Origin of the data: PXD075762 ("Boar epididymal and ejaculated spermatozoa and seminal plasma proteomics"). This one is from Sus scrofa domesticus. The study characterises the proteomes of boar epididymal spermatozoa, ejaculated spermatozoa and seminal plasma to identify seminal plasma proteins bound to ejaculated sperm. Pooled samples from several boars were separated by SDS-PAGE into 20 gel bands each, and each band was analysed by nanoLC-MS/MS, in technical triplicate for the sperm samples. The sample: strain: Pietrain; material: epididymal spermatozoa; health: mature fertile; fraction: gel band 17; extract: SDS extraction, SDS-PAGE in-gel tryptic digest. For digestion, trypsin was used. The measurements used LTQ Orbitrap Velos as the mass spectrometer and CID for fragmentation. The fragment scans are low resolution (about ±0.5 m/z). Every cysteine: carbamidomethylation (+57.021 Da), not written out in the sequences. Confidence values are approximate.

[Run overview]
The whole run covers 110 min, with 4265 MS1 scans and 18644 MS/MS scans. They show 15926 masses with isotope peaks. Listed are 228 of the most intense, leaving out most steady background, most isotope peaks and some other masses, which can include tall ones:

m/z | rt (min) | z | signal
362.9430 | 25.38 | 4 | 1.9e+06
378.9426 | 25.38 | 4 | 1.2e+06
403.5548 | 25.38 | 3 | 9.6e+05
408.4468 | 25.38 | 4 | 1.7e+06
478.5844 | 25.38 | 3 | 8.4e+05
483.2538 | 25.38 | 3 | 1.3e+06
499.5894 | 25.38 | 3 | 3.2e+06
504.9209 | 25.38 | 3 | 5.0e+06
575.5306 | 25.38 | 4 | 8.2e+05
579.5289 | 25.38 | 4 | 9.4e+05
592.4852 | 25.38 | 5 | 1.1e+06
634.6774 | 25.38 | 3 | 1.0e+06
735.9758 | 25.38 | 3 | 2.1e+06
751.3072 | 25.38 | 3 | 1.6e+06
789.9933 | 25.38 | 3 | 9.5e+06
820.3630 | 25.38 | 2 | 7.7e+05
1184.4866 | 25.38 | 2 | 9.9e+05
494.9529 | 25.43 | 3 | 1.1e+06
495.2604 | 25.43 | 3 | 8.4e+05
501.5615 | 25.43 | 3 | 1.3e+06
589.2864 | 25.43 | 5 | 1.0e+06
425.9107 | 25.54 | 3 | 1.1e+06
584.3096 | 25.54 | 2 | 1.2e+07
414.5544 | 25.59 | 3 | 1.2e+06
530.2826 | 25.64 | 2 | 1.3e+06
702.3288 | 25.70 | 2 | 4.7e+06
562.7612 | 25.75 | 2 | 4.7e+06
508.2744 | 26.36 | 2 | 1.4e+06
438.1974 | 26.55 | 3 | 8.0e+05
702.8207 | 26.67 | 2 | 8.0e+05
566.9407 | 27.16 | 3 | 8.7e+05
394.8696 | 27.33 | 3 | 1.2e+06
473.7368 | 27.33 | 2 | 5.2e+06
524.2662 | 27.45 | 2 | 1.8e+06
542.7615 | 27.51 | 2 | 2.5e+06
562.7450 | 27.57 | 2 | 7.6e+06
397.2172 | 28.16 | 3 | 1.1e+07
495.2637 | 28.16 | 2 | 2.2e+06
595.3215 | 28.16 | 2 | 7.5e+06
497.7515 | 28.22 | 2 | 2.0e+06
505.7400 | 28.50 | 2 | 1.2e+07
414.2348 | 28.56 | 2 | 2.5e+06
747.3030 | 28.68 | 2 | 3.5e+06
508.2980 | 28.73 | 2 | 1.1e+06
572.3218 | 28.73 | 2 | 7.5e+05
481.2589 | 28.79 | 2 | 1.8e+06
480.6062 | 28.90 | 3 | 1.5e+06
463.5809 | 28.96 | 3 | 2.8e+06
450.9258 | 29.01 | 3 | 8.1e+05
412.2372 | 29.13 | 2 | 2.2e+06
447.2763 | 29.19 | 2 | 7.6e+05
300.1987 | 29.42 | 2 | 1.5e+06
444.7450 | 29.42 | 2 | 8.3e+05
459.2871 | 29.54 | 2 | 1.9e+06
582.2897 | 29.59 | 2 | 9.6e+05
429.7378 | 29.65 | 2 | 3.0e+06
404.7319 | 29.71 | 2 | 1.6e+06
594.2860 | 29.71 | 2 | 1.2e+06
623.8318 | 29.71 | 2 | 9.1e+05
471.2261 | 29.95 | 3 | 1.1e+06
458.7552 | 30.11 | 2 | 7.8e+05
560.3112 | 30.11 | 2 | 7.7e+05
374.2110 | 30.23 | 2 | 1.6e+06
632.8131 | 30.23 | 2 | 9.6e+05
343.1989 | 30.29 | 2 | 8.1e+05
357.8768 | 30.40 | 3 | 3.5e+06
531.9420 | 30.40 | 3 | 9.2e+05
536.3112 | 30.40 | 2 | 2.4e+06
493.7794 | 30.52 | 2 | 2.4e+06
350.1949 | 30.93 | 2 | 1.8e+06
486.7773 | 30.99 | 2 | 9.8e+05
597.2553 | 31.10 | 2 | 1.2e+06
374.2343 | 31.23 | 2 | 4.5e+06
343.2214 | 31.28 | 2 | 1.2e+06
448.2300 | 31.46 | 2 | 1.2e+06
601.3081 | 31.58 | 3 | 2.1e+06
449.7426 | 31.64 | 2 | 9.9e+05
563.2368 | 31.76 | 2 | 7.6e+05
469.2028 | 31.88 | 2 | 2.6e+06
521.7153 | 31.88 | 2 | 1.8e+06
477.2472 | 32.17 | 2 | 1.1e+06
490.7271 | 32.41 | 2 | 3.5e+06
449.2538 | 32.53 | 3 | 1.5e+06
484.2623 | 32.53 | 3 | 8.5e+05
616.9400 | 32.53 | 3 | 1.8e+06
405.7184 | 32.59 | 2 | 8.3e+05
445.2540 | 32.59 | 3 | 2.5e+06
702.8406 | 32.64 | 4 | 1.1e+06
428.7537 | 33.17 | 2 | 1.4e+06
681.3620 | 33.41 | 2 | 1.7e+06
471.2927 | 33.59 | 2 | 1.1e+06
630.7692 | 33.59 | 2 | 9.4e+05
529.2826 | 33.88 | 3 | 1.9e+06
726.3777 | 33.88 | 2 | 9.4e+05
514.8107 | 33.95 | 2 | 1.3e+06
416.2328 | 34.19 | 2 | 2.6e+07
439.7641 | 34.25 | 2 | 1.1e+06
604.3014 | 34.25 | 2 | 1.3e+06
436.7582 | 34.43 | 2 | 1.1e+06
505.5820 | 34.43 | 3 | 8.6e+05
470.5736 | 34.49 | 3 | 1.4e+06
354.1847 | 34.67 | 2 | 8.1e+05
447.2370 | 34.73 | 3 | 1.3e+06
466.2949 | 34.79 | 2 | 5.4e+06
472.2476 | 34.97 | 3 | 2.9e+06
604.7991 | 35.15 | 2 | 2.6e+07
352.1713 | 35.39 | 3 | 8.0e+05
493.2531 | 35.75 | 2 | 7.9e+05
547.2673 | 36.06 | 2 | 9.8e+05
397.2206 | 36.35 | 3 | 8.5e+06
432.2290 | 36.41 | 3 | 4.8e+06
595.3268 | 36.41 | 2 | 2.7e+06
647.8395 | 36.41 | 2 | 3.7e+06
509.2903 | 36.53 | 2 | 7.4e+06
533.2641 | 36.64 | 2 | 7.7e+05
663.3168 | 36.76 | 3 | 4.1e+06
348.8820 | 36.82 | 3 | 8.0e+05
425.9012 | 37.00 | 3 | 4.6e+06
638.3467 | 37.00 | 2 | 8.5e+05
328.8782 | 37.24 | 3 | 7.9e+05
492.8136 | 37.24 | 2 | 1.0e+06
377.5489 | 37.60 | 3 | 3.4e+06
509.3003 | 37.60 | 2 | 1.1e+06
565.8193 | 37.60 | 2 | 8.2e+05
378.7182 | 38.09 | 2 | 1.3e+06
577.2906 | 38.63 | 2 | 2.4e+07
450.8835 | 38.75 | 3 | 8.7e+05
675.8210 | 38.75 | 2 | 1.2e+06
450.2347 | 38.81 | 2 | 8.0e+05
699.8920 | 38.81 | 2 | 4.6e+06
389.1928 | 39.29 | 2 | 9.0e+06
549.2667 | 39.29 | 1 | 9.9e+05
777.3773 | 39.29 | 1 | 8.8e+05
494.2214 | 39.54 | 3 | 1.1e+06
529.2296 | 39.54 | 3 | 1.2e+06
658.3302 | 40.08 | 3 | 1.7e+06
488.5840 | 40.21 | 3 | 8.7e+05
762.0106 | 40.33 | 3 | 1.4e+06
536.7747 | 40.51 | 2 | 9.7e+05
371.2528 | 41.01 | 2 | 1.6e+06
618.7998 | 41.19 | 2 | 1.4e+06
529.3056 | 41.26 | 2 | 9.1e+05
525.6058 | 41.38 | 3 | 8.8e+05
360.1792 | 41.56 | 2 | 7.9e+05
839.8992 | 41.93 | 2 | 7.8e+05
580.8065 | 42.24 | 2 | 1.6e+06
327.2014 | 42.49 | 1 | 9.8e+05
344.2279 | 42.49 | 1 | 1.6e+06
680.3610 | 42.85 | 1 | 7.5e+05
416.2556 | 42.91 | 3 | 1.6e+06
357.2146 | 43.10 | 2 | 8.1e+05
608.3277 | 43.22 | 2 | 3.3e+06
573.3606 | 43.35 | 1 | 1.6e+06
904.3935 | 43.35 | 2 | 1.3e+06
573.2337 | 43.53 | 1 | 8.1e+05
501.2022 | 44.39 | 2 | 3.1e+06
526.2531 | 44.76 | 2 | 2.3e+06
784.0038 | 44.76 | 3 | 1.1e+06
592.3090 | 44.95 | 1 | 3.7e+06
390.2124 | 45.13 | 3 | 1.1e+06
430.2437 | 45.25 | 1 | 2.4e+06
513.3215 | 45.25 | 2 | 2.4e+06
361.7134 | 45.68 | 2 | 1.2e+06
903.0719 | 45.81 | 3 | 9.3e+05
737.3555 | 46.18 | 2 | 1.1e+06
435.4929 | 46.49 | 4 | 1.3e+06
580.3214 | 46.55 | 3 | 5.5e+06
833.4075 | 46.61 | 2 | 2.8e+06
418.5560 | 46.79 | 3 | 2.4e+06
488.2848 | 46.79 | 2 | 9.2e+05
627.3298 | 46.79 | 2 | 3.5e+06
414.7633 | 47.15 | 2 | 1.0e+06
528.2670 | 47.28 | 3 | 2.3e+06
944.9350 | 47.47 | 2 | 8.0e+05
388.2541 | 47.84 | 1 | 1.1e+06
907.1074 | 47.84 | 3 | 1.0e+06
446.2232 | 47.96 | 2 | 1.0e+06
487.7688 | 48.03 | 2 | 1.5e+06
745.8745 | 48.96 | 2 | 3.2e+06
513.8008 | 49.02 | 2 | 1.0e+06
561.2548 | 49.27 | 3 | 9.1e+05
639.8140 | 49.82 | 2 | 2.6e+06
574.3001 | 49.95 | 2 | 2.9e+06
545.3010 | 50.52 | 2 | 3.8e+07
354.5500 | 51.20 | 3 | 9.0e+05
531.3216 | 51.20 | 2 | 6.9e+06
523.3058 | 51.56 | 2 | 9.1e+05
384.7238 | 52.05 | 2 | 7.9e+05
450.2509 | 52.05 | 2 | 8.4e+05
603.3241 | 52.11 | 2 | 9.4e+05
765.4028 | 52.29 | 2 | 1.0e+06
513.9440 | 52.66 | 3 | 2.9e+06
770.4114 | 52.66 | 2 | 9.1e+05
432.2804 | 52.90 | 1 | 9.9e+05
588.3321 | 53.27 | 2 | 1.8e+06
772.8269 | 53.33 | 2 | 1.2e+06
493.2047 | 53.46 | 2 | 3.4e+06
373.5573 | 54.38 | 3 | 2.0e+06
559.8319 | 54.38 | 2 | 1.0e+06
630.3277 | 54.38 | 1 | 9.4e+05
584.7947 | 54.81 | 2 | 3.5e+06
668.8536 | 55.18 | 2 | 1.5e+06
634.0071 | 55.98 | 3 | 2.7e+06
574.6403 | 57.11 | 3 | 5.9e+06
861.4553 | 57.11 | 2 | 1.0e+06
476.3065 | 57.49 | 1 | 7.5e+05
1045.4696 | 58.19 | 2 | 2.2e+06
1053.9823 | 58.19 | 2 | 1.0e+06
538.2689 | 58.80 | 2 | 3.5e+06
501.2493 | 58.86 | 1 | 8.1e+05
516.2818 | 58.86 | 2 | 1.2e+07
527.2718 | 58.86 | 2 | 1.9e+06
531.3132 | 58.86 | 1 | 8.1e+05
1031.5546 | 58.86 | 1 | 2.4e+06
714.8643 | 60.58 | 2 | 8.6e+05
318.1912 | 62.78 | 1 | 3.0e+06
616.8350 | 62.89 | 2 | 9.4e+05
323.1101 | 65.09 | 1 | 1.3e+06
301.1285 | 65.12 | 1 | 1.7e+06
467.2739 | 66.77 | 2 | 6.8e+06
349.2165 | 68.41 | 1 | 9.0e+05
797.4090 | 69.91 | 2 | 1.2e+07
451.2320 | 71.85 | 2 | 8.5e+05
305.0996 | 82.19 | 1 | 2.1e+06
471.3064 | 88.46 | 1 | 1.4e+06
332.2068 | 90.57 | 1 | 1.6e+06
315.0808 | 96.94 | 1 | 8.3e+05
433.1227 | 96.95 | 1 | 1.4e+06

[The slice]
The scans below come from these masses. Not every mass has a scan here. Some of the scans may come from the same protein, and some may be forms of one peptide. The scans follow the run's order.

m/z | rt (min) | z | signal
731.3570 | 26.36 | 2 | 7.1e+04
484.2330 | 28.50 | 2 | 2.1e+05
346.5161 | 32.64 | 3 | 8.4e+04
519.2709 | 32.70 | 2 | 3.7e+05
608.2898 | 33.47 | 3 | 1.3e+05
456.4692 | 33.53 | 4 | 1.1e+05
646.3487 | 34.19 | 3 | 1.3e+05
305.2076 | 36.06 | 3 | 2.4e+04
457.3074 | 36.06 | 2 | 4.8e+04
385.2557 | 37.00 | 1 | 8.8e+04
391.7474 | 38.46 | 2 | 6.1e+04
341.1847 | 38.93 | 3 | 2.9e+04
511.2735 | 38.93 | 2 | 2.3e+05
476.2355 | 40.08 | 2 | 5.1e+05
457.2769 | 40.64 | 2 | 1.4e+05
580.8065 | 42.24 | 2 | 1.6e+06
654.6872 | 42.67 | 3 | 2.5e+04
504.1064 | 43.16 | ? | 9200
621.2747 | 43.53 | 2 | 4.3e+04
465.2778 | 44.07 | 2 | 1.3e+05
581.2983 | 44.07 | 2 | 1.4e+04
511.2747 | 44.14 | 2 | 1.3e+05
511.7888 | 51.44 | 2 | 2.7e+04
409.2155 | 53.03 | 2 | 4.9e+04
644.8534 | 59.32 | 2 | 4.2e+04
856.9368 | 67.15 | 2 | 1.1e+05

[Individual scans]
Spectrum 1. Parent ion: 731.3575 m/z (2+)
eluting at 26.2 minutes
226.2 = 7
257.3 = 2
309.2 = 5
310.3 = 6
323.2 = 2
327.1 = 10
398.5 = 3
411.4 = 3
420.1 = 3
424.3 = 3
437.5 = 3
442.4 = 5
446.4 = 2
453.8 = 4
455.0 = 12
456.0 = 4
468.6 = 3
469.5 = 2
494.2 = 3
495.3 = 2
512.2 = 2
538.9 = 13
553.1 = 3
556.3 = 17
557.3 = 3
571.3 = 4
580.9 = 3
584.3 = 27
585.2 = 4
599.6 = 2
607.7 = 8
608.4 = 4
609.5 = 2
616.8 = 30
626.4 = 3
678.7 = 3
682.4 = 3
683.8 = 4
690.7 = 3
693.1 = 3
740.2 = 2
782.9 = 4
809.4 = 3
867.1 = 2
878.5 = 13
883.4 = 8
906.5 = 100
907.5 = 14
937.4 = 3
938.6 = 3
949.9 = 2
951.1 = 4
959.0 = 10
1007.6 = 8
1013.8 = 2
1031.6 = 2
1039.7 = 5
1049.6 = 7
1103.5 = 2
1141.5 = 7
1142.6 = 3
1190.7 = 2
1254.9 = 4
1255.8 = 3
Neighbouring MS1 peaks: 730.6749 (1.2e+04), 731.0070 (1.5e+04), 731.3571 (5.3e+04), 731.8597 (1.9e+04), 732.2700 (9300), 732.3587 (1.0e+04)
Sequence: DNPQTPPQPQSPR 99%
From: Mitochondrial associated cysteine-rich protein (SMCP, Q5S233)
Peak labels: 584.3 = y5; 809.4 = y7; 906.5 = y8; 453.8 = y8^2+; 1007.6 = y9; 616.8 = y11^2+; 327.1 = b3; 556.3 = b5; 878.5 = b8; 1103.5 = b10; 1190.7 = b11; 309.2 = b3-H2O; 557.3 = b5 isotope; 585.2 = y5 isotope; 907.5 = y8 isotope

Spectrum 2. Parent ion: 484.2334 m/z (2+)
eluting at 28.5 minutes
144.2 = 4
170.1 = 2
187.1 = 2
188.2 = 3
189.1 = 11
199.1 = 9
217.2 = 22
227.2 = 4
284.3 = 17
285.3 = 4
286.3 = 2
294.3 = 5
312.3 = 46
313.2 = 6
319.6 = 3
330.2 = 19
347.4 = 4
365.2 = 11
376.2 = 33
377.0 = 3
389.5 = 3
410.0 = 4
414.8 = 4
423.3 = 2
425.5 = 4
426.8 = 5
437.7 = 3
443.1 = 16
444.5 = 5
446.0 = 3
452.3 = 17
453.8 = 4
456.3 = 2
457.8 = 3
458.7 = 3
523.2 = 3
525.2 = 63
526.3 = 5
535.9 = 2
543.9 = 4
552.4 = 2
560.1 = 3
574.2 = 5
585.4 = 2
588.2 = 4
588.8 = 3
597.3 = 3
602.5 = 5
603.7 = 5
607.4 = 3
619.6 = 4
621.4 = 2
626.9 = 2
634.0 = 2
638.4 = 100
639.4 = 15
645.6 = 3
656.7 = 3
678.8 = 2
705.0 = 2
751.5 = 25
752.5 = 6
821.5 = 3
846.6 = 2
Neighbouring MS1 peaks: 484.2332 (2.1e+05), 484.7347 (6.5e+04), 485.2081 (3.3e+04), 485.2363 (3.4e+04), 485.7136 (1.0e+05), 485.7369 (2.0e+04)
Sequence: DTIICAM[Oxidation]K 99%
From: Sperm acrosome membrane-associated protein 3 (SPACA3, A0A8D0NQ40)
Peak labels: 294.3 = y2; 365.2 = y3; 525.2 = y4; 638.4 = y5; 751.5 = y6; 376.2 = y6^2+; 217.2 = b2; 330.2 = b3; 443.1 = b4; 821.5 = b7; 621.4 = y5-NH3; 199.1 = b2-H2O; 312.3 = b3-H2O; 585.4 = b5-H2O; 189.1 = a2; 526.3 = y4 isotope; 639.4 = y5 isotope; 752.5 = y6 isotope

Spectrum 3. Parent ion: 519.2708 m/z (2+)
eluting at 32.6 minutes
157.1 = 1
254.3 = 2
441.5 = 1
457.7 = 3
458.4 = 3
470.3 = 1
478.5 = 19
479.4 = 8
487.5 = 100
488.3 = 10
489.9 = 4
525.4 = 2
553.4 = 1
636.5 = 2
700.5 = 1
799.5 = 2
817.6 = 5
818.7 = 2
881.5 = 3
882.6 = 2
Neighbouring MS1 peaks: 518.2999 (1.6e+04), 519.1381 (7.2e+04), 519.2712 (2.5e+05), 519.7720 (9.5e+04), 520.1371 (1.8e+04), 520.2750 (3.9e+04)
Sequence: RPLWM[Oxidation]YR 90%
From: Cylicin N-terminal domain-containing protein (A0A4X1VEE8)
Peak labels: 881.5 = y6; 553.4 = b4; 700.5 = b5; 525.4 = a4; 882.6 = y6 isotope

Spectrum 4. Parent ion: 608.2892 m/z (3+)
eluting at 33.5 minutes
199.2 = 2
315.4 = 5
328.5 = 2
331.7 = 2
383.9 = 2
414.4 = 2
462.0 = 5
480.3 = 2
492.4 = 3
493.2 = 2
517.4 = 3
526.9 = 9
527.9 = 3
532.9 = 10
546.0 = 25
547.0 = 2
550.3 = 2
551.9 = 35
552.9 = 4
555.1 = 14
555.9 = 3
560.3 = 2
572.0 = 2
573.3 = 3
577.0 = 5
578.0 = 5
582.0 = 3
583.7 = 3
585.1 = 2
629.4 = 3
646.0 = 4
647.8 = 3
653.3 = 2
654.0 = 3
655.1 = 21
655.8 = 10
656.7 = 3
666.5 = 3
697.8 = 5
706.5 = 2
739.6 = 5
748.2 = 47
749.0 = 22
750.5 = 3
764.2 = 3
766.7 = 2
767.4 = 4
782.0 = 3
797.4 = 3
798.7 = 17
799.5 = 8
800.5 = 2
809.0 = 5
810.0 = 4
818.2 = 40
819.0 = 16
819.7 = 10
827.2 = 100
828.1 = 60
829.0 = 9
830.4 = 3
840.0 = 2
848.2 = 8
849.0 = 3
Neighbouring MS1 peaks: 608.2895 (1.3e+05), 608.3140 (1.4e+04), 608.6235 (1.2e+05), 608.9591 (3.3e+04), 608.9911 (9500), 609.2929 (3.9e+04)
Sequence: GLGTWEAWRHHCQGK 99%
From: Sperm acrosome membrane-associated protein 3 (SPACA3, A0A8D0NQ40)
Peak labels: 555.1 = y8^2+; 655.1 = y10^2+; 748.2 = y11^2+; 798.7 = y12^2+; 532.9 = y12^3+; 827.2 = y13^2+; 551.9 = y13^3+; 526.9 = y12-H2O^3+ or y12-NH3^3+

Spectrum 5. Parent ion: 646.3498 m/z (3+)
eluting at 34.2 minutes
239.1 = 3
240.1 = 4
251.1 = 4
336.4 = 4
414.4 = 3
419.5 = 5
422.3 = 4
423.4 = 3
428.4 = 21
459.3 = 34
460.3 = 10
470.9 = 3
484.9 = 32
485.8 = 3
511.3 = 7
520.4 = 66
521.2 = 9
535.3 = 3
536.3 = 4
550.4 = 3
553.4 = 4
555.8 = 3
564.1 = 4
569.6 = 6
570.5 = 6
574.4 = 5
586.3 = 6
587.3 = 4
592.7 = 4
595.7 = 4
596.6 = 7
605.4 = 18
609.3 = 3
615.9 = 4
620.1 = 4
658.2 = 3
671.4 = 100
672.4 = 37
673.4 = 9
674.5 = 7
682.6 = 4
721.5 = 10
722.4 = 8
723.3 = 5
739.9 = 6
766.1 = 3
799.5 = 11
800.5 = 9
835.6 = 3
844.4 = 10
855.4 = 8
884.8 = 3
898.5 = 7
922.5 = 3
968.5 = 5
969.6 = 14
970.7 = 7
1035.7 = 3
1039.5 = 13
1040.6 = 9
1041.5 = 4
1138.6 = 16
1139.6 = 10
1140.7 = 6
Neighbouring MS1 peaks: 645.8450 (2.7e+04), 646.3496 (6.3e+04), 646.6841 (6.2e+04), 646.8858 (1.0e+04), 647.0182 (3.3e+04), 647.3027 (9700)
Sequence: [Acetyl]-AHAERTFIAVKPDGVQR 99%
From: Nucleoside diphosphate kinase B (NME2, Q2EN76)
Peak labels: 459.3 = y4; 574.4 = y5; 671.4 = y6; 799.5 = y7; 898.5 = y8; 969.6 = y9; 844.4 = y15^2+; 251.1 = b2; 855.4 = b7; 428.4 = b7^2+; 968.5 = b8; 484.9 = b8^2+; 1039.5 = b9; 520.4 = b9^2+; 1138.6 = b10; 682.6 = b12^2+; 739.9 = b13^2+; 460.3 = y4 isotope; 672.4 = y6 isotope; 970.7 = y9 isotope; 1040.6 = b9 isotope; 1139.6 = b10 isotope

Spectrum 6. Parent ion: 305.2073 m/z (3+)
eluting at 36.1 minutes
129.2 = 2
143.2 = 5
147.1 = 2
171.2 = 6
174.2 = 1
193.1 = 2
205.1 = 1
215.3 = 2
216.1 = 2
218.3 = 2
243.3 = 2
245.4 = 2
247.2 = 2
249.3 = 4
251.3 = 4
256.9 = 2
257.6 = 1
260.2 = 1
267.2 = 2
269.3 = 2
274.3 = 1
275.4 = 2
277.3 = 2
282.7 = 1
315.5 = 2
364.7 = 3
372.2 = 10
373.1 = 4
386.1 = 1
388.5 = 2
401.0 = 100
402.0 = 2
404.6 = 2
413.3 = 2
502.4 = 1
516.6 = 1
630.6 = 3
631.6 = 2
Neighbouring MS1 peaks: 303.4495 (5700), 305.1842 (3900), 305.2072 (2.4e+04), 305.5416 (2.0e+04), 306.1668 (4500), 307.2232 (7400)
Sequence: IGLEIIKK 99%
From: 60 kDa heat shock protein, mitochondrial (F1SMZ7)
Peak labels: 388.5 = y3; 251.3 = y4^2+; 630.6 = y5; 372.2 = y6^2+; 401.0 = y7^2+; 171.2 = b2; 413.3 = b4; 129.2 = y1-H2O; 143.2 = a2

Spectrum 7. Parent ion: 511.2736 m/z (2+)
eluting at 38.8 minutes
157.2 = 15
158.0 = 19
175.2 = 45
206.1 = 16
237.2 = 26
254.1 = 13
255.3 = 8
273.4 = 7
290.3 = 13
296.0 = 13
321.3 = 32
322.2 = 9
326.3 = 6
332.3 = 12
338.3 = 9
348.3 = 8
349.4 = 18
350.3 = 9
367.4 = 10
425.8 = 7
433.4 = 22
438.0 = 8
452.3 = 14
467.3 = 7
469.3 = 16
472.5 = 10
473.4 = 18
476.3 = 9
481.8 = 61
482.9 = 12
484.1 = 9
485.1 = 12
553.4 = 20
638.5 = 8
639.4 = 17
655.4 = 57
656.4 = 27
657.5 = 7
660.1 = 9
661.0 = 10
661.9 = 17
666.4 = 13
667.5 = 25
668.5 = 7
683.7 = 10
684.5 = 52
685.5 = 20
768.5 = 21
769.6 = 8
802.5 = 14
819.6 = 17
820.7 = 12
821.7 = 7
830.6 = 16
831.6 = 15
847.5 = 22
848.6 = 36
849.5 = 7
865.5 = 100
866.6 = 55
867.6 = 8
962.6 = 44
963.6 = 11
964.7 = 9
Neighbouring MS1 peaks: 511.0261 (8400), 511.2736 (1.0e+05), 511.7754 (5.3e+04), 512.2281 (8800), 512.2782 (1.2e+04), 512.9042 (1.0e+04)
Relative to scan 3, the neutral mass is about 15.99 Da lighter. Shared peaks include that scan's b4. Moved by the same mass: that scan's b5 to 684.5, y6 to 865.5.
Sequence: RPLWMYR 99%
From: Cylicin N-terminal domain-containing protein (A0A4X1VEE8)
Peak labels: 175.2 = y1; 338.3 = y2; 469.3 = y3; 655.4 = y4; 768.5 = y5; 865.5 = y6; 433.4 = y6^2+; 254.1 = b2; 367.4 = b3; 553.4 = b4; 684.5 = b5; 847.5 = b6; 157.2 = y1-H2O; 321.3 = y2-NH3; 452.3 = y3-NH3; 237.2 = b2-NH3; 666.4 = b5-H2O; 667.5 = b5-NH3; 830.6 = b6-NH3; 656.4 = y4 isotope; 668.5 = b5-NH3 isotope; 685.5 = b5 isotope; 769.6 = y5 isotope; 866.6 = y6 isotope

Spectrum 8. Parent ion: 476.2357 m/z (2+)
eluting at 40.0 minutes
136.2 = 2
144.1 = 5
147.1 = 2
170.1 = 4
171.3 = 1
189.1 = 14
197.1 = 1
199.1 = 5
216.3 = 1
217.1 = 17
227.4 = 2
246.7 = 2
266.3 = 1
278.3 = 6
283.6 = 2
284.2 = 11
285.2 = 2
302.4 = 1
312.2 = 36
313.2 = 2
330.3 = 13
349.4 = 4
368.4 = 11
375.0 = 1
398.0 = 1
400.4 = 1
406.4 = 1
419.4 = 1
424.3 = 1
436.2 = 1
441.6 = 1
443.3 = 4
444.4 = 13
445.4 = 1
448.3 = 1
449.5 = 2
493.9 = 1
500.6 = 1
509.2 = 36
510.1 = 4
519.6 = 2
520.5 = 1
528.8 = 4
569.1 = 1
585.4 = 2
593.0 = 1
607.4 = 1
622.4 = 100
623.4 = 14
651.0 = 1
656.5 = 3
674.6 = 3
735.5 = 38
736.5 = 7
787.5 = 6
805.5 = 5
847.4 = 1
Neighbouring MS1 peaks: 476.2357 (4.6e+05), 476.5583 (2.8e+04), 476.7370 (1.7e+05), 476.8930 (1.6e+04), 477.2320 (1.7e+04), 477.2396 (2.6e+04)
Relative to scan 2, the neutral mass is about 16.00 Da lighter. The peaks in common include that scan's b2, b3 and b4. Shifted by that mass: that scan's b7 to 805.5, y2 to 278.3, y3 to 349.4, y4 to 509.2, y5 to 622.4.
Sequence: DTIICAMK 99%
From: Sperm acrosome membrane-associated protein 3 (SPACA3, A0A8D0NQ40)
Peak labels: 147.1 = y1; 278.3 = y2; 349.4 = y3; 509.2 = y4; 622.4 = y5; 735.5 = y6; 368.4 = y6^2+; 217.1 = b2; 330.3 = b3; 443.3 = b4; 674.6 = b6; 805.5 = b7; 199.1 = b2-H2O; 656.5 = b6-H2O; 787.5 = b7-H2O; 189.1 = a2; 510.1 = y4 isotope; 623.4 = y5 isotope; 736.5 = y6 isotope

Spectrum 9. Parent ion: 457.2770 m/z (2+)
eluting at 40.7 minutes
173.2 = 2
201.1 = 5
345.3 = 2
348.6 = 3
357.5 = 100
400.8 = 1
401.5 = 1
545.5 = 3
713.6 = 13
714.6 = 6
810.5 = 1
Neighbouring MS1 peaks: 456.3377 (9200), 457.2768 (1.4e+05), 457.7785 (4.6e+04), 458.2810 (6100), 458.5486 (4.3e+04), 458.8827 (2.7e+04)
Sequence: ISPASLVAR 99%
From: Testicular haploid expressed gene protein (SPMAP2, A0A4X1VVR5)
Peak labels: 345.3 = y3; 545.5 = y5; 713.6 = y7; 357.5 = y7^2+; 201.1 = b2; 348.6 = y7-H2O^2+; 173.2 = a2; 714.6 = y7 isotope

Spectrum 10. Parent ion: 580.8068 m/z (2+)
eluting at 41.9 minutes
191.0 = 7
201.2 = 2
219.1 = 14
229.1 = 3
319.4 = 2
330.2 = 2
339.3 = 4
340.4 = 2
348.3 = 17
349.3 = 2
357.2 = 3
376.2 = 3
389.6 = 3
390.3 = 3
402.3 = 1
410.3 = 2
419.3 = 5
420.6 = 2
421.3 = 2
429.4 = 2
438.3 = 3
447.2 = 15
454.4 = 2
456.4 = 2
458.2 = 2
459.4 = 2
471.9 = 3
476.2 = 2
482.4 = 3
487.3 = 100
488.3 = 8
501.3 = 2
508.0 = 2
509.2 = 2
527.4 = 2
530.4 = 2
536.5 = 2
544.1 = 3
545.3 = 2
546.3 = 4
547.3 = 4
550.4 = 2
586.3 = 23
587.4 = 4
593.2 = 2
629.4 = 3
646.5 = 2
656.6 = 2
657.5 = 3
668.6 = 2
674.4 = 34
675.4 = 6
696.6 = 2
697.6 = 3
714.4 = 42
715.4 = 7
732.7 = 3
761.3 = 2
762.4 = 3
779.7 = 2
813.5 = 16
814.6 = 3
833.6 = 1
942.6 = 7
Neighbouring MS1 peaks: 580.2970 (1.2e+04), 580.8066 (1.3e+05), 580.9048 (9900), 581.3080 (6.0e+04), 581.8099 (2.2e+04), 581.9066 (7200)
Sequence: AFEVQVPAGSR 99%
From: Solute carrier family 2, facilitated glucose transporter member 3 (SLC2A3, O62787)
Peak labels: 319.4 = y3; 390.3 = y4; 487.3 = y5; 586.3 = y6; 714.4 = y7; 813.5 = y8; 942.6 = y9; 471.9 = y9^2+; 219.1 = b2; 348.3 = b3; 447.2 = b4; 674.4 = b6; 419.3 = a4; 547.3 = a5; 488.3 = y5 isotope; 587.4 = y6 isotope; 675.4 = b6 isotope; 715.4 = y7 isotope

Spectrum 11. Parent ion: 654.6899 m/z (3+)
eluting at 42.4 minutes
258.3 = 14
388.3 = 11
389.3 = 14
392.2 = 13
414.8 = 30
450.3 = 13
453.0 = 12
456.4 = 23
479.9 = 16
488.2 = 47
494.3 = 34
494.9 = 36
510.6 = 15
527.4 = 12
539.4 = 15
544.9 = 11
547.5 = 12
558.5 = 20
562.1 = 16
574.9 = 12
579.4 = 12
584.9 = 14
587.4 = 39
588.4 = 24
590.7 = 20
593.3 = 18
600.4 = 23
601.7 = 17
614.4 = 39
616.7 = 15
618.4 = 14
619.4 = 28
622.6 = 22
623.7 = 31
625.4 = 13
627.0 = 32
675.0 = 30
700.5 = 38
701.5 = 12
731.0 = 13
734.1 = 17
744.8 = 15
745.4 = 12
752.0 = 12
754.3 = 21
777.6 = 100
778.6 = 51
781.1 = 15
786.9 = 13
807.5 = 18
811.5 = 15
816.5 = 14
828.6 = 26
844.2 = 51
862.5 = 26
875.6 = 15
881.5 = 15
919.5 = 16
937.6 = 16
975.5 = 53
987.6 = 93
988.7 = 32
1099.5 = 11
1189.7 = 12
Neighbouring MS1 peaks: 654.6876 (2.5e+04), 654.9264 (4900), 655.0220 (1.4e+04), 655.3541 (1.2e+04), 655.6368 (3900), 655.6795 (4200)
Sequence: RSSQGAIQM[Oxidation]PLYSAPIVK 99%
From: Hormone-sensitive lipase (LIPE, Q68J42)
Peak labels: 456.4 = y4; 527.4 = y5; 614.4 = y6; 777.6 = y7; 389.3 = y7^2+; 987.6 = y9; 494.3 = y9^2+; 816.5 = y15^2+; 587.4 = b6; 700.5 = b7; 828.6 = b8; 414.8 = b8^2+; 975.5 = b9; 488.2 = b9^2+; 593.3 = b11^2+; 675.0 = b12^2+; 754.3 = b14^2+; 811.5 = b8-NH3; 701.5 = b7 isotope; 778.6 = y7 isotope; 988.7 = y9 isotope

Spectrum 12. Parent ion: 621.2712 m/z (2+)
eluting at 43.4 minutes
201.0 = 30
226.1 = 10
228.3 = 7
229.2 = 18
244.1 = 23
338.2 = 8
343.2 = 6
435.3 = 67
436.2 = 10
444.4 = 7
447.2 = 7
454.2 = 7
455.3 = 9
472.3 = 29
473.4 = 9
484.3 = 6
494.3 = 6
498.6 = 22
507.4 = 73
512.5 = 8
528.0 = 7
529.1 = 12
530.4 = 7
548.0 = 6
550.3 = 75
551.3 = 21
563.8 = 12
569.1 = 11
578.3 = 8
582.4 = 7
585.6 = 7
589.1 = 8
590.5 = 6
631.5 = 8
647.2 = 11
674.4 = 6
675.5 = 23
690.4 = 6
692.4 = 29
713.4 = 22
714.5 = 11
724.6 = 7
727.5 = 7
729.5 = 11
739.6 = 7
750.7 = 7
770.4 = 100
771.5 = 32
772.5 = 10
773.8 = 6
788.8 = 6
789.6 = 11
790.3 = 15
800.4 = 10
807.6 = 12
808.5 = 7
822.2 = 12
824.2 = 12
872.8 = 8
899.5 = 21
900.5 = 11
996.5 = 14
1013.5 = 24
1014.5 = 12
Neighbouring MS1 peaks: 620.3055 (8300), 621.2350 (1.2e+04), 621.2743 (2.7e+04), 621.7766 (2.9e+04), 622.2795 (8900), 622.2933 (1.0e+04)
Sequence: DLNEGYDPYR 90%
From: Testicular haploid expressed gene protein (SPMAP2, A0A4X1VVR5)
Peak labels: 338.2 = y2; 435.3 = y3; 550.3 = y4; 713.4 = y5; 770.4 = y6; 899.5 = y7; 1013.5 = y8; 507.4 = y8^2+; 563.8 = y9^2+; 229.2 = b2; 343.2 = b3; 472.3 = b4; 692.4 = b6; 996.5 = y8-NH3; 454.2 = b4-H2O; 455.3 = b4-NH3; 674.4 = b6-H2O; 790.3 = b7-NH3; 201.0 = a2; 444.4 = a4; 436.2 = y3 isotope; 473.4 = b4 isotope; 551.3 = y4 isotope; 714.5 = y5 isotope; 771.5 = y6 isotope; 900.5 = y7 isotope; 1014.5 = y8 isotope

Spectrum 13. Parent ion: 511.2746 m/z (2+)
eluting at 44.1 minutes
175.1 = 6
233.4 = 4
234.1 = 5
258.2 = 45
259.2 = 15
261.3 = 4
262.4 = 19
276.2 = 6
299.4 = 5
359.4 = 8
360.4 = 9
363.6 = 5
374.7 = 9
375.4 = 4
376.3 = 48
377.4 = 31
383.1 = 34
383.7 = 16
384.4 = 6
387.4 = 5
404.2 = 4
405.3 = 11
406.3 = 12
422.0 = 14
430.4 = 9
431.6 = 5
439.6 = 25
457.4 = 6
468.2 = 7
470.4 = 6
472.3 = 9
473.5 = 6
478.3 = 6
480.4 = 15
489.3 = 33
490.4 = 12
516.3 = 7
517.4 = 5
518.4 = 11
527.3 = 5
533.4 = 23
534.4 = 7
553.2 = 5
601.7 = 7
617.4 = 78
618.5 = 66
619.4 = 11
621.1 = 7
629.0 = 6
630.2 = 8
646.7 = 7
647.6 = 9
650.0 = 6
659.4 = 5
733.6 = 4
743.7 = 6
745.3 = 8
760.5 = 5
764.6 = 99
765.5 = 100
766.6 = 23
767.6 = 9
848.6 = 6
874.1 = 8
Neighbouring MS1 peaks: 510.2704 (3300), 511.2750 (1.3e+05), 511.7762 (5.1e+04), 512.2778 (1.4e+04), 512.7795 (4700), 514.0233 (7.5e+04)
Sequence: SGIFQINSR 99%
From: Sperm acrosome membrane-associated protein 3 (SPACA3, A0A8D0NQ40)
Peak labels: 175.1 = y1; 262.4 = y2; 376.3 = y3; 489.3 = y4; 617.4 = y5; 764.6 = y6; 383.1 = y6^2+; 439.6 = y7^2+; 258.2 = b3; 405.3 = b4; 533.4 = b5; 760.5 = b7; 472.3 = y4-NH3; 430.4 = y7-H2O^2+; 387.4 = b4-H2O; 516.3 = b5-NH3; 490.4 = y4 isotope; 534.4 = b5 isotope

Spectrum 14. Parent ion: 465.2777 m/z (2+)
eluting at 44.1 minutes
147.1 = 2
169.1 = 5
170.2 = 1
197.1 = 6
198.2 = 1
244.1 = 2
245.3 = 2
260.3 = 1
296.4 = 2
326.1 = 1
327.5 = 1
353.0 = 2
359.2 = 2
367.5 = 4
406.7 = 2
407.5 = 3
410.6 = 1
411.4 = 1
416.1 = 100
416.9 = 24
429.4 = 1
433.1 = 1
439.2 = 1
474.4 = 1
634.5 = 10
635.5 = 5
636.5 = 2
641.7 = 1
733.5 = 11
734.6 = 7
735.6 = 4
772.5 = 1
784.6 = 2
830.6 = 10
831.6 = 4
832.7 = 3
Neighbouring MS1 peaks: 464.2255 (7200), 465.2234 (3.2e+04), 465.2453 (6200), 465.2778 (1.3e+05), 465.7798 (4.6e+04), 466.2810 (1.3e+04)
Sequence: VPVCLTLK 99%
From: Family with sequence similarity 24 member B (FAM24B, A0A5G2QWC4)
Peak labels: 260.3 = y2; 634.5 = y5; 733.5 = y6; 367.5 = y6^2+; 830.6 = y7; 416.1 = y7^2+; 197.1 = b2; 169.1 = a2; 635.5 = y5 isotope; 734.6 = y6 isotope; 831.6 = y7 isotope

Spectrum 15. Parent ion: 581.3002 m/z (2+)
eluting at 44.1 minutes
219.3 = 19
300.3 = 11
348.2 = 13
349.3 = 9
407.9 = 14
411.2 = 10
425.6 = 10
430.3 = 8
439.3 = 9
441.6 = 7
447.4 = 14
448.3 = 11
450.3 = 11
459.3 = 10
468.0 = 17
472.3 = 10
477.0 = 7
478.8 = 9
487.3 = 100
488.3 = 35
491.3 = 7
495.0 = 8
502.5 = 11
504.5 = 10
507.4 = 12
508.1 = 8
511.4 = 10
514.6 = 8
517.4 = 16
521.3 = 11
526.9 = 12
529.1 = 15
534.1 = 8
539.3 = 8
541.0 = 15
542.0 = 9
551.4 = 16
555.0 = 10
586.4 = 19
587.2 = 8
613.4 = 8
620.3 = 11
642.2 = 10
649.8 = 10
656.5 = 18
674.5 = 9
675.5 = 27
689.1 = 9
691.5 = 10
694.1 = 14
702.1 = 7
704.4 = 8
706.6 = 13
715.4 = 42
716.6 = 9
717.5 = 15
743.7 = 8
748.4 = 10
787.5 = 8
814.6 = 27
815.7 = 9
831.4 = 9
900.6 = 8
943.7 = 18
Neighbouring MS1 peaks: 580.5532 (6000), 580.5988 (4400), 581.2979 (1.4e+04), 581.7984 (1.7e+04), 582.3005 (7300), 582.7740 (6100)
Compared with scan 10, this peptide measures about 0.99 Da heavier. Shared peaks include that scan's b2, b3, b4, y5 and y6.
Sequence: AFEVQ[Deamidated]VPAGSR 95%
From: Solute carrier family 2, facilitated glucose transporter member 3 (SLC2A3, O62787)
Peak labels: 487.3 = y5; 586.4 = y6; 715.4 = y7; 814.6 = y8; 407.9 = y8^2+; 943.7 = y9; 219.3 = b2; 348.2 = b3; 447.4 = b4; 675.5 = b6; 900.6 = b9; 430.3 = b4-NH3; 488.3 = y5 isotope; 587.2 = y6 isotope; 716.6 = y7 isotope; 815.7 = y8 isotope

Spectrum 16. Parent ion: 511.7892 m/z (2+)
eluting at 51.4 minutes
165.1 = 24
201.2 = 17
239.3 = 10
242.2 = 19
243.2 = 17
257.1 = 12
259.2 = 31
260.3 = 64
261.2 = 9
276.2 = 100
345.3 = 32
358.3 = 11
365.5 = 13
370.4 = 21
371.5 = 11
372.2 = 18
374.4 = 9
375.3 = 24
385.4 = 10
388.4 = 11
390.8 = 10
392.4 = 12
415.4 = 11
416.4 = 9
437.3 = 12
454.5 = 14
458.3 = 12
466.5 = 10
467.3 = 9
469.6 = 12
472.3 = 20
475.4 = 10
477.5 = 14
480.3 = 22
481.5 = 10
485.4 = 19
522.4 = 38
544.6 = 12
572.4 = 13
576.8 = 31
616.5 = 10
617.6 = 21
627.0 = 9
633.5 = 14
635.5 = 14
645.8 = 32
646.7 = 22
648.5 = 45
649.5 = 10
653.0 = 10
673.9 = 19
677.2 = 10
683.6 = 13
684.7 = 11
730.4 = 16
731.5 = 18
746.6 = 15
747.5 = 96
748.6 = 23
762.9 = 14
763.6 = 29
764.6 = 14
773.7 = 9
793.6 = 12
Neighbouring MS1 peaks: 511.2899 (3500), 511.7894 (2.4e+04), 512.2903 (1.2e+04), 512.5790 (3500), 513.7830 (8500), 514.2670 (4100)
Sequence: FQVM[Oxidation]IQKL 98%
From: Trafficking protein particle complex subunit 6B (TRAPPC6B, A0A8D2BYN9)
Peak labels: 260.3 = y2; 388.4 = y3; 648.5 = y5; 747.5 = y6; 374.4 = y6^2+; 276.2 = b2; 375.3 = b3; 522.4 = b4; 635.5 = b5; 763.6 = b6; 370.4 = y3-H2O; 259.2 = b2-NH3; 358.3 = b3-NH3; 649.5 = y5 isotope; 748.6 = y6 isotope; 764.6 = b6 isotope

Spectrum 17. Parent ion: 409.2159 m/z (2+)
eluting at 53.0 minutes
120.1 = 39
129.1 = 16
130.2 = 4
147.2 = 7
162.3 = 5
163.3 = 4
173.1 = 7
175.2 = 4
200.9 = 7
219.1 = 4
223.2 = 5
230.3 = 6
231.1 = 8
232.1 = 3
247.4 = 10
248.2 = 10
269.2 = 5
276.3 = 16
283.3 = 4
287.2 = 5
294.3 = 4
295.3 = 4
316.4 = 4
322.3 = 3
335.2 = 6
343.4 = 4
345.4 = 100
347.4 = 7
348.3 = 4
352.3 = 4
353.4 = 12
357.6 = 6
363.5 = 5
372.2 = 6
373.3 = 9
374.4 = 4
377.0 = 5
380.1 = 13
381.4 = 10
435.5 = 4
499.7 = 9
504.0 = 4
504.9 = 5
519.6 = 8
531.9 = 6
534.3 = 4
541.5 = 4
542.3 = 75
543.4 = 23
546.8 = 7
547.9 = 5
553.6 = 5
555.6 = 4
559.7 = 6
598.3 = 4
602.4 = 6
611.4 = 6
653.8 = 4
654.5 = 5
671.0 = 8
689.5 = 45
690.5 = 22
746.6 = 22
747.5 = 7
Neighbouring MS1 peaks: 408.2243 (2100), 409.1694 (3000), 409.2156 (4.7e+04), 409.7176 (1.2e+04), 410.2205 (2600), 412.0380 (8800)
Sequence: AGFFFTK 90%
From: Regulator of G-protein signaling 22 (A0A8D0V3Z3)
Peak labels: 147.2 = y1; 542.3 = y4; 689.5 = y5; 345.4 = y5^2+; 746.6 = y6; 129.1 = b2; 276.3 = b3; 120.1 = immonium F; 543.4 = y4 isotope; 690.5 = y5 isotope; 747.5 = y6 isotope

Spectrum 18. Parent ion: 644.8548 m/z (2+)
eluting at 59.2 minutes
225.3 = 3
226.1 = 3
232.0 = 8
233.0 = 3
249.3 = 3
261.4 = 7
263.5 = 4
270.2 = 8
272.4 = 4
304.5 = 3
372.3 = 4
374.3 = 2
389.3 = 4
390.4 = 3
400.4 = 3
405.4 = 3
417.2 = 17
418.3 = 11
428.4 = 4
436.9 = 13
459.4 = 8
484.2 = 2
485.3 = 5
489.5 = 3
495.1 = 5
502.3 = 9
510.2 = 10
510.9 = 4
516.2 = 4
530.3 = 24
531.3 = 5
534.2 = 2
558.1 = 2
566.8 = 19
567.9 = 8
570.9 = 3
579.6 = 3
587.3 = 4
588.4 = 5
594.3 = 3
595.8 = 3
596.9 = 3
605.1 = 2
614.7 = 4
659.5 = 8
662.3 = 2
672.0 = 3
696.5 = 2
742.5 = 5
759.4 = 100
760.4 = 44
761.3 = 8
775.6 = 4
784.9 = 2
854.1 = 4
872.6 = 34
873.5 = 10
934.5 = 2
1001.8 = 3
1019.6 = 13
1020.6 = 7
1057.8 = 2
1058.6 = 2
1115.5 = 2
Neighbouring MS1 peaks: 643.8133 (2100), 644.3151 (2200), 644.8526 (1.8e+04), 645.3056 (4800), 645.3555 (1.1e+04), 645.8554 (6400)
Sequence: GVIFIN[Deamidated]GQNLGR 80% or GVIFINGQ[Deamidated]NLGR 20%
From: Uncharacterized protein (LOC110255463, I3LVS2)
Peak labels, taking the likeliest candidate: 232.0 = y2; 459.4 = y4; 587.3 = y5; 759.4 = y7; 872.6 = y8; 436.9 = y8^2+; 1019.6 = y9; 510.2 = y9^2+; 566.8 = y10^2+; 270.2 = b3; 417.2 = b4; 530.3 = b5; 742.5 = y7-NH3; 389.3 = a4; 502.3 = a5; 531.3 = b5 isotope; 760.4 = y7 isotope; 873.5 = y8 isotope; 1020.6 = y9 isotope

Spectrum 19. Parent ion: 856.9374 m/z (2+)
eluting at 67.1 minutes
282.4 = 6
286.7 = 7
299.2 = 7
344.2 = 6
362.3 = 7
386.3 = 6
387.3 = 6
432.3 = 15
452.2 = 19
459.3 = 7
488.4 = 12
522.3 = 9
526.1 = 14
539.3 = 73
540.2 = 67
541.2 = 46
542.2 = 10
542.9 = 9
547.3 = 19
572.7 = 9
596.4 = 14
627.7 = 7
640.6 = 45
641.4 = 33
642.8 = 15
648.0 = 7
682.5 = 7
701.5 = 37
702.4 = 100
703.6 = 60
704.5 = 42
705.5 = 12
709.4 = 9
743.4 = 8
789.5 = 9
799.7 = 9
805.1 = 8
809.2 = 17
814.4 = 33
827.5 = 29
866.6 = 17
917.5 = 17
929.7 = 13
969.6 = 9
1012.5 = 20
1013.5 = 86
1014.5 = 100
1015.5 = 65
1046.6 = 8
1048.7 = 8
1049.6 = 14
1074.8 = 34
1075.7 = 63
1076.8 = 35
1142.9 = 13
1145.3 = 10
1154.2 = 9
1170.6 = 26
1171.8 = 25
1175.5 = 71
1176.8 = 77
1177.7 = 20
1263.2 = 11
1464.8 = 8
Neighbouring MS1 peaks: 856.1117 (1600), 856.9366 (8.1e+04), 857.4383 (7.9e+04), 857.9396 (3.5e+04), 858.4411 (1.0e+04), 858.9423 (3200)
Sequence: unknown

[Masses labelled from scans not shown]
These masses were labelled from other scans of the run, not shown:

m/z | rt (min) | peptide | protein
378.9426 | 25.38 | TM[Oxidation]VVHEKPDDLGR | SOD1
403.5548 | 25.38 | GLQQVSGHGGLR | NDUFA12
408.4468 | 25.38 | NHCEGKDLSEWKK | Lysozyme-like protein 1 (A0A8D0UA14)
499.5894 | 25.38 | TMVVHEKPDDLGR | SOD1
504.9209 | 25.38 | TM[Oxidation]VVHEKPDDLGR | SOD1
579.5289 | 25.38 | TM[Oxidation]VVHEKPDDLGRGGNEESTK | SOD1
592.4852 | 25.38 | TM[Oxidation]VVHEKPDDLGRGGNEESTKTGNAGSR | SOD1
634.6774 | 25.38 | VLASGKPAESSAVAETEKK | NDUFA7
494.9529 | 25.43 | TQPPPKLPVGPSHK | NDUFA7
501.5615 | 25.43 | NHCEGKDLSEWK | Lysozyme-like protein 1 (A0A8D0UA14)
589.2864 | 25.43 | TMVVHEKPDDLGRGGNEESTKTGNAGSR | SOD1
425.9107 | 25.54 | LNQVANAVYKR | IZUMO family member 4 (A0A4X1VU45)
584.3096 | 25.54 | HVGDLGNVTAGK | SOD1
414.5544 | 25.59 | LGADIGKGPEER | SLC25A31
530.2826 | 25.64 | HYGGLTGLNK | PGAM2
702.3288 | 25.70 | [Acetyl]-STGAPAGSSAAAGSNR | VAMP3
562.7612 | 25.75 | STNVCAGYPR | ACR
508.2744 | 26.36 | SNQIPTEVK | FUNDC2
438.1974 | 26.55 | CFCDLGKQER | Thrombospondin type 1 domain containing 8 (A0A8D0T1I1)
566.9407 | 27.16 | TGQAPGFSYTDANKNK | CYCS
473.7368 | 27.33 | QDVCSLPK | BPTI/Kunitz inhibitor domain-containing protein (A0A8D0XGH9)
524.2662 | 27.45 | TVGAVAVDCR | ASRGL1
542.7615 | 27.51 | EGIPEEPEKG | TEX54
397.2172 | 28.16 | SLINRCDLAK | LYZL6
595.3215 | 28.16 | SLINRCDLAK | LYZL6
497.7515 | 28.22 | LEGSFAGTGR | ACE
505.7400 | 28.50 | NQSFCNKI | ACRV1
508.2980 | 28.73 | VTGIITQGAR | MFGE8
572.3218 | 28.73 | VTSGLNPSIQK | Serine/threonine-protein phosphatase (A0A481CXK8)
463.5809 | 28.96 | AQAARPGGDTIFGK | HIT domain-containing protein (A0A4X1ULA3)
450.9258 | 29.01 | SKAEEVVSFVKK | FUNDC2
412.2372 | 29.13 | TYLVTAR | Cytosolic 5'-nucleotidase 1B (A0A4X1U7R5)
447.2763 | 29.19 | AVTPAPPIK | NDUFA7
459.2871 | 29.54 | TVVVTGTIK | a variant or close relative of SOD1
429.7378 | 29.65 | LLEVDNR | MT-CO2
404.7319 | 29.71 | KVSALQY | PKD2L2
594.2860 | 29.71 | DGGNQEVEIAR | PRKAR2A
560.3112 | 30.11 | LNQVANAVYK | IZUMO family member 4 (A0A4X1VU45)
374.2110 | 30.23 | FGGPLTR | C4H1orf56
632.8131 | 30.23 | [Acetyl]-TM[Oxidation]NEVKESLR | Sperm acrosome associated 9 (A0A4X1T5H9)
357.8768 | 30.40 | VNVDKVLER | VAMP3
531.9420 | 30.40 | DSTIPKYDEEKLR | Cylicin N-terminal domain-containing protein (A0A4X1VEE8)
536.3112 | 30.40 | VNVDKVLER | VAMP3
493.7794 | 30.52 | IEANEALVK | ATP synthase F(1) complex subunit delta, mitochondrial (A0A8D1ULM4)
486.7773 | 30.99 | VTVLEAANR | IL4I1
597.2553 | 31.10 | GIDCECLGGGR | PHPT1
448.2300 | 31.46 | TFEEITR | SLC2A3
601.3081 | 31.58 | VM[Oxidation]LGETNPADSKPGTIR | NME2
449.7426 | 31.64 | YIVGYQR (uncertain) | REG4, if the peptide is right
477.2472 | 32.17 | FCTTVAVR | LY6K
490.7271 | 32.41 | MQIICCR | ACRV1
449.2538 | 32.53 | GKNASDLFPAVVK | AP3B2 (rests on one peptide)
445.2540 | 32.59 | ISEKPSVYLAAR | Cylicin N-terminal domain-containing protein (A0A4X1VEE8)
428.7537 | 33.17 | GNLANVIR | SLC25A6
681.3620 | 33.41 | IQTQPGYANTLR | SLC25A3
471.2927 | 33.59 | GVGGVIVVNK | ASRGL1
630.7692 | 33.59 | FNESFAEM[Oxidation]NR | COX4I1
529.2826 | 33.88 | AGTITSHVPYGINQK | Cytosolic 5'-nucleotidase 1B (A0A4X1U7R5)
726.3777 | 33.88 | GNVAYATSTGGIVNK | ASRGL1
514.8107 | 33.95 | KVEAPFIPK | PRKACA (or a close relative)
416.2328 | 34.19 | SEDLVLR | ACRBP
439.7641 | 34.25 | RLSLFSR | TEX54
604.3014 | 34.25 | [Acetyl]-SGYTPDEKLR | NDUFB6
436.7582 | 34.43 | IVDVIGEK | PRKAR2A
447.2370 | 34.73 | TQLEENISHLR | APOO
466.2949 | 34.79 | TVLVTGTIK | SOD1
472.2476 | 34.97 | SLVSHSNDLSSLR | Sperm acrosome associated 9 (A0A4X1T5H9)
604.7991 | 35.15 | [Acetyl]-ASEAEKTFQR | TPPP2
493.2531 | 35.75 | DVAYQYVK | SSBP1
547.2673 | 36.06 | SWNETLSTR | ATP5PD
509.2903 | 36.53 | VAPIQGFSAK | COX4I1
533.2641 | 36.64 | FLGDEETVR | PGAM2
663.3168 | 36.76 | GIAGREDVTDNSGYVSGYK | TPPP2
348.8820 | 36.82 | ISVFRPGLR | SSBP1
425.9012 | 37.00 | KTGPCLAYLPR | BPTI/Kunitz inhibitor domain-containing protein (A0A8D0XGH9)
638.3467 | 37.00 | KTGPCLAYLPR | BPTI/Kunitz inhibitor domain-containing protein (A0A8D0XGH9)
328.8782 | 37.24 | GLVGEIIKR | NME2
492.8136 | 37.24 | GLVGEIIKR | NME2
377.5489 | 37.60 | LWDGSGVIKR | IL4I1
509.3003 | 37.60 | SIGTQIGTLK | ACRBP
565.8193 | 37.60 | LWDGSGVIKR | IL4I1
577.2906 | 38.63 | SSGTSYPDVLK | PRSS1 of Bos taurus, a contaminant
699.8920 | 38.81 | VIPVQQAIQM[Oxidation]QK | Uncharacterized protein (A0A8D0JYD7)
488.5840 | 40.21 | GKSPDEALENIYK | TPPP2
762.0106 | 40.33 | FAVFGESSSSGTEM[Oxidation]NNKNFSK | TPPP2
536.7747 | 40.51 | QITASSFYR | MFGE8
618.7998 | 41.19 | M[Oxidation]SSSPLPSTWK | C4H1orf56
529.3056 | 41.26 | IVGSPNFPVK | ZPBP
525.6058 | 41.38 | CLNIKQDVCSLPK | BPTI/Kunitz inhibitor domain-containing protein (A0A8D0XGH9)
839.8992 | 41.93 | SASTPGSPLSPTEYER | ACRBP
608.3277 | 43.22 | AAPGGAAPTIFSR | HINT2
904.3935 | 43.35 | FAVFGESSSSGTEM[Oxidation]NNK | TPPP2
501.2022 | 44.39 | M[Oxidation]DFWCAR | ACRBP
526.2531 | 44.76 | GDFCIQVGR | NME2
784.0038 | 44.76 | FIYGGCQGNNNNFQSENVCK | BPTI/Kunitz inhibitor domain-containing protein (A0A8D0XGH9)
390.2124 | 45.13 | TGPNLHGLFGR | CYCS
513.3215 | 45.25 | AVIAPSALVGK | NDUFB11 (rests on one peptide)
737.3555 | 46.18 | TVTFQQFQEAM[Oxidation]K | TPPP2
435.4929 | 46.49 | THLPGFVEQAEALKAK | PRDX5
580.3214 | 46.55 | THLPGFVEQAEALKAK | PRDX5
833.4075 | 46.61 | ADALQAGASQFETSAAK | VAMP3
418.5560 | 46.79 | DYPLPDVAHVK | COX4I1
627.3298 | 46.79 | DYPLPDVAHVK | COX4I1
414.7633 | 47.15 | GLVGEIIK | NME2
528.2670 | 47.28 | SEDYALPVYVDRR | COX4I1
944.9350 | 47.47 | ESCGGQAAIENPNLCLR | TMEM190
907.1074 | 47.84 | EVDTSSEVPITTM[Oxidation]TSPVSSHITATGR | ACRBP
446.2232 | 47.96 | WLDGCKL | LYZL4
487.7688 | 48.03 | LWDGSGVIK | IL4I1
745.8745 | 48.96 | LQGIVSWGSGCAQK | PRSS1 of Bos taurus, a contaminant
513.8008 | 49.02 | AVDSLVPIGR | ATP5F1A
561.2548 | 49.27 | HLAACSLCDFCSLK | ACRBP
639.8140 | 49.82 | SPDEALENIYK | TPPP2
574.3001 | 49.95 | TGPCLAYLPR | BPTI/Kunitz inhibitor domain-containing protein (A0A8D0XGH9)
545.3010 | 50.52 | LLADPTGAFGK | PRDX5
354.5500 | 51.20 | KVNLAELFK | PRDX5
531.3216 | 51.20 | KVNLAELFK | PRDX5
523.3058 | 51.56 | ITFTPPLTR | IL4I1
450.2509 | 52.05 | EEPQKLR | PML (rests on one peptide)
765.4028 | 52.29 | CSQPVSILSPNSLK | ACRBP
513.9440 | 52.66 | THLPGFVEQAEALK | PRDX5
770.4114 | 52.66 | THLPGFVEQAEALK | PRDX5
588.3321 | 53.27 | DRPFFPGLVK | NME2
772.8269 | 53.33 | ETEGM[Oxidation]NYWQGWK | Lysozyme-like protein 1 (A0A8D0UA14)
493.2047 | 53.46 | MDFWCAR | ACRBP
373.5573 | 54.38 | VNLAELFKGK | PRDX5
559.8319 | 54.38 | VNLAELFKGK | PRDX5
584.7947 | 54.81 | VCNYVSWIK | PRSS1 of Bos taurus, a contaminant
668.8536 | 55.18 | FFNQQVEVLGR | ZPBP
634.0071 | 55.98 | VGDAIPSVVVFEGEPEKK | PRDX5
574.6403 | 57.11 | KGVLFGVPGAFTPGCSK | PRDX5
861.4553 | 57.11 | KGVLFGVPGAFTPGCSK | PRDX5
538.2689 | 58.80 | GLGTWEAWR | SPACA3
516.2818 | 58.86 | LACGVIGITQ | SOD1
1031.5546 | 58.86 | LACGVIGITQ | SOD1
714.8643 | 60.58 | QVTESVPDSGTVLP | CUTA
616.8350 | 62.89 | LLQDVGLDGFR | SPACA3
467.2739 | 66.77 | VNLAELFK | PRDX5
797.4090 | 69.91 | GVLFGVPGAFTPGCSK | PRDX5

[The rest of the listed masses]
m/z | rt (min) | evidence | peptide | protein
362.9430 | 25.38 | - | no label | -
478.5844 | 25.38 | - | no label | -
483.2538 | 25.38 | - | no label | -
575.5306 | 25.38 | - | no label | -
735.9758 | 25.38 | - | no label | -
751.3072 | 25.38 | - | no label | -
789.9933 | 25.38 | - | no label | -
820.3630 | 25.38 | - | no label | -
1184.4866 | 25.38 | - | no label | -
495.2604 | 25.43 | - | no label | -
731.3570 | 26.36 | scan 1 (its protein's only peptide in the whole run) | DNPQTPPQPQSPR | SMCP (rests on one peptide)
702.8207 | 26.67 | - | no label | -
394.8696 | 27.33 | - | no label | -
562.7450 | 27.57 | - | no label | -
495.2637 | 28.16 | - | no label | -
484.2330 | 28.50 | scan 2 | DTIICAM[Oxidation]K | SPACA3
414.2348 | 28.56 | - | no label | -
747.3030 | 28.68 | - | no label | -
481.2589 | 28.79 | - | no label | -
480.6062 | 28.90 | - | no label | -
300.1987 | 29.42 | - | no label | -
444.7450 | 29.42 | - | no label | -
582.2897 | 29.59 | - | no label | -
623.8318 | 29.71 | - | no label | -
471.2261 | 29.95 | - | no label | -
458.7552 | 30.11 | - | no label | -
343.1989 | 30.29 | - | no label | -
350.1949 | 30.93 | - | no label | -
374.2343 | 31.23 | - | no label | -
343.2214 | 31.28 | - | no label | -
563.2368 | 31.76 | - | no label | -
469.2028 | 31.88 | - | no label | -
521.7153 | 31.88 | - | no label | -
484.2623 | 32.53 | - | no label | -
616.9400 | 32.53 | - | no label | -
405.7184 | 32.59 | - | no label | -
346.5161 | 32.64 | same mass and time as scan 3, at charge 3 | RPLWM[Oxidation]YR | Cylicin N-terminal domain-containing protein (A0A4X1VEE8)
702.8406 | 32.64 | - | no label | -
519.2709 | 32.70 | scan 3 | RPLWM[Oxidation]YR | Cylicin N-terminal domain-containing protein (A0A4X1VEE8)
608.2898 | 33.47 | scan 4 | GLGTWEAWRHHCQGK | SPACA3
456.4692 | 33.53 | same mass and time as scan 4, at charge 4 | GLGTWEAWRHHCQGK | SPACA3
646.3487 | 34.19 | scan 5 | [Acetyl]-AHAERTFIAVKPDGVQR | NME2
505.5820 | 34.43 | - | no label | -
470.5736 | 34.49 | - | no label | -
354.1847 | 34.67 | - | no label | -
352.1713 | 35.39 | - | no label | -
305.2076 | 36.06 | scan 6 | IGLEIIKK | 60 kDa heat shock protein, mitochondrial (F1SMZ7)
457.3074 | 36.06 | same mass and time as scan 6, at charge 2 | IGLEIIKK | 60 kDa heat shock protein, mitochondrial (F1SMZ7)
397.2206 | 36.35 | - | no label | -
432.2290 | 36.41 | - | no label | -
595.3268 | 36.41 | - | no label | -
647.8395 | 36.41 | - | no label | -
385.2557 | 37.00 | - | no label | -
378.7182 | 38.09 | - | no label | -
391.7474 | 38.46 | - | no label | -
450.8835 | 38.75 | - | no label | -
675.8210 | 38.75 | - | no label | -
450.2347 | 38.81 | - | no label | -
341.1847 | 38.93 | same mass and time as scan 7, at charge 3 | RPLWMYR | Cylicin N-terminal domain-containing protein (A0A4X1VEE8)
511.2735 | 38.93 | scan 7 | RPLWMYR | Cylicin N-terminal domain-containing protein (A0A4X1VEE8)
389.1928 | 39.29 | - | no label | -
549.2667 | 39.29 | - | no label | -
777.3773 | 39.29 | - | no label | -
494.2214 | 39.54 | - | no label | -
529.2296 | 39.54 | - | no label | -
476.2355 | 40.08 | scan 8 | DTIICAMK | SPACA3
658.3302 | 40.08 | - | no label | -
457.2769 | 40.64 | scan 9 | ISPASLVAR | SPMAP2
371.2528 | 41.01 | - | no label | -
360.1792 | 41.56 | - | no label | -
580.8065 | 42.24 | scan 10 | AFEVQVPAGSR | SLC2A3
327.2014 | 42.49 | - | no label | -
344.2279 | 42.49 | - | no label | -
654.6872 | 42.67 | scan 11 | RSSQGAIQM[Oxidation]PLYSAPIVK | LIPE
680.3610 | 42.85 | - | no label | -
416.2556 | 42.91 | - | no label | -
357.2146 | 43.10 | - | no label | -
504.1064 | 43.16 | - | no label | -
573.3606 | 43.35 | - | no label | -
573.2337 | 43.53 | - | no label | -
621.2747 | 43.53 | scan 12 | DLNEGYDPYR | SPMAP2
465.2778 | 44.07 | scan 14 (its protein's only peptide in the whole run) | VPVCLTLK | FAM24B (rests on one peptide)
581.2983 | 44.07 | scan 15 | AFEVQ[Deamidated]VPAGSR | SLC2A3
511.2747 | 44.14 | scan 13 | SGIFQINSR | SPACA3
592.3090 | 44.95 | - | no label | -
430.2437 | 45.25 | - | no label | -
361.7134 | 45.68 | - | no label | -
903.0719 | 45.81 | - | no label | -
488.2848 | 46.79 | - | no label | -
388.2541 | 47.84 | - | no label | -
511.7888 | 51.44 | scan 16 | FQVM[Oxidation]IQKL | TRAPPC6B
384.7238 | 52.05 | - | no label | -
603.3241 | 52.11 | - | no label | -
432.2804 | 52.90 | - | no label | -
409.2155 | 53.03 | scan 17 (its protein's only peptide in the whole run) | AGFFFTK | Regulator of G-protein signaling 22 (A0A8D0V3Z3) (rests on one peptide)
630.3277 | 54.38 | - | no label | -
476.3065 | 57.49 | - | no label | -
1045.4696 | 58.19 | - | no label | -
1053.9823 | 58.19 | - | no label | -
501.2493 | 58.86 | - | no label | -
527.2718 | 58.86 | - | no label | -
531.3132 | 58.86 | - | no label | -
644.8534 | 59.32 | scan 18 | GVIFIN[Deamidated]GQNLGR (site uncertain) | Uncharacterized protein (I3LVS2)
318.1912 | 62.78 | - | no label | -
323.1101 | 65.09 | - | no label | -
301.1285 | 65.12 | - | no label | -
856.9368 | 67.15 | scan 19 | no label | -
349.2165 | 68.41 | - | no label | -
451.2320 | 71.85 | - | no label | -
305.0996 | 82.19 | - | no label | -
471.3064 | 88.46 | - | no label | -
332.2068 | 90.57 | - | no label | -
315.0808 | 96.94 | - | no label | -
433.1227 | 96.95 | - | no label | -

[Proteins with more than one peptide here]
- Scans 2, 4, 8 and 13: 3 peptides of Sperm acrosome membrane-associated protein 3 (SPACA3, A0A8D0NQ40). These scans cover residues 88-96, 124-131 and 138-152 of its 163 residues.
- Scans 9 and 12: 2 peptides of Testicular haploid expressed gene protein (SPMAP2, A0A4X1VVR5). These scans cover residues 345-363 of its 431 residues.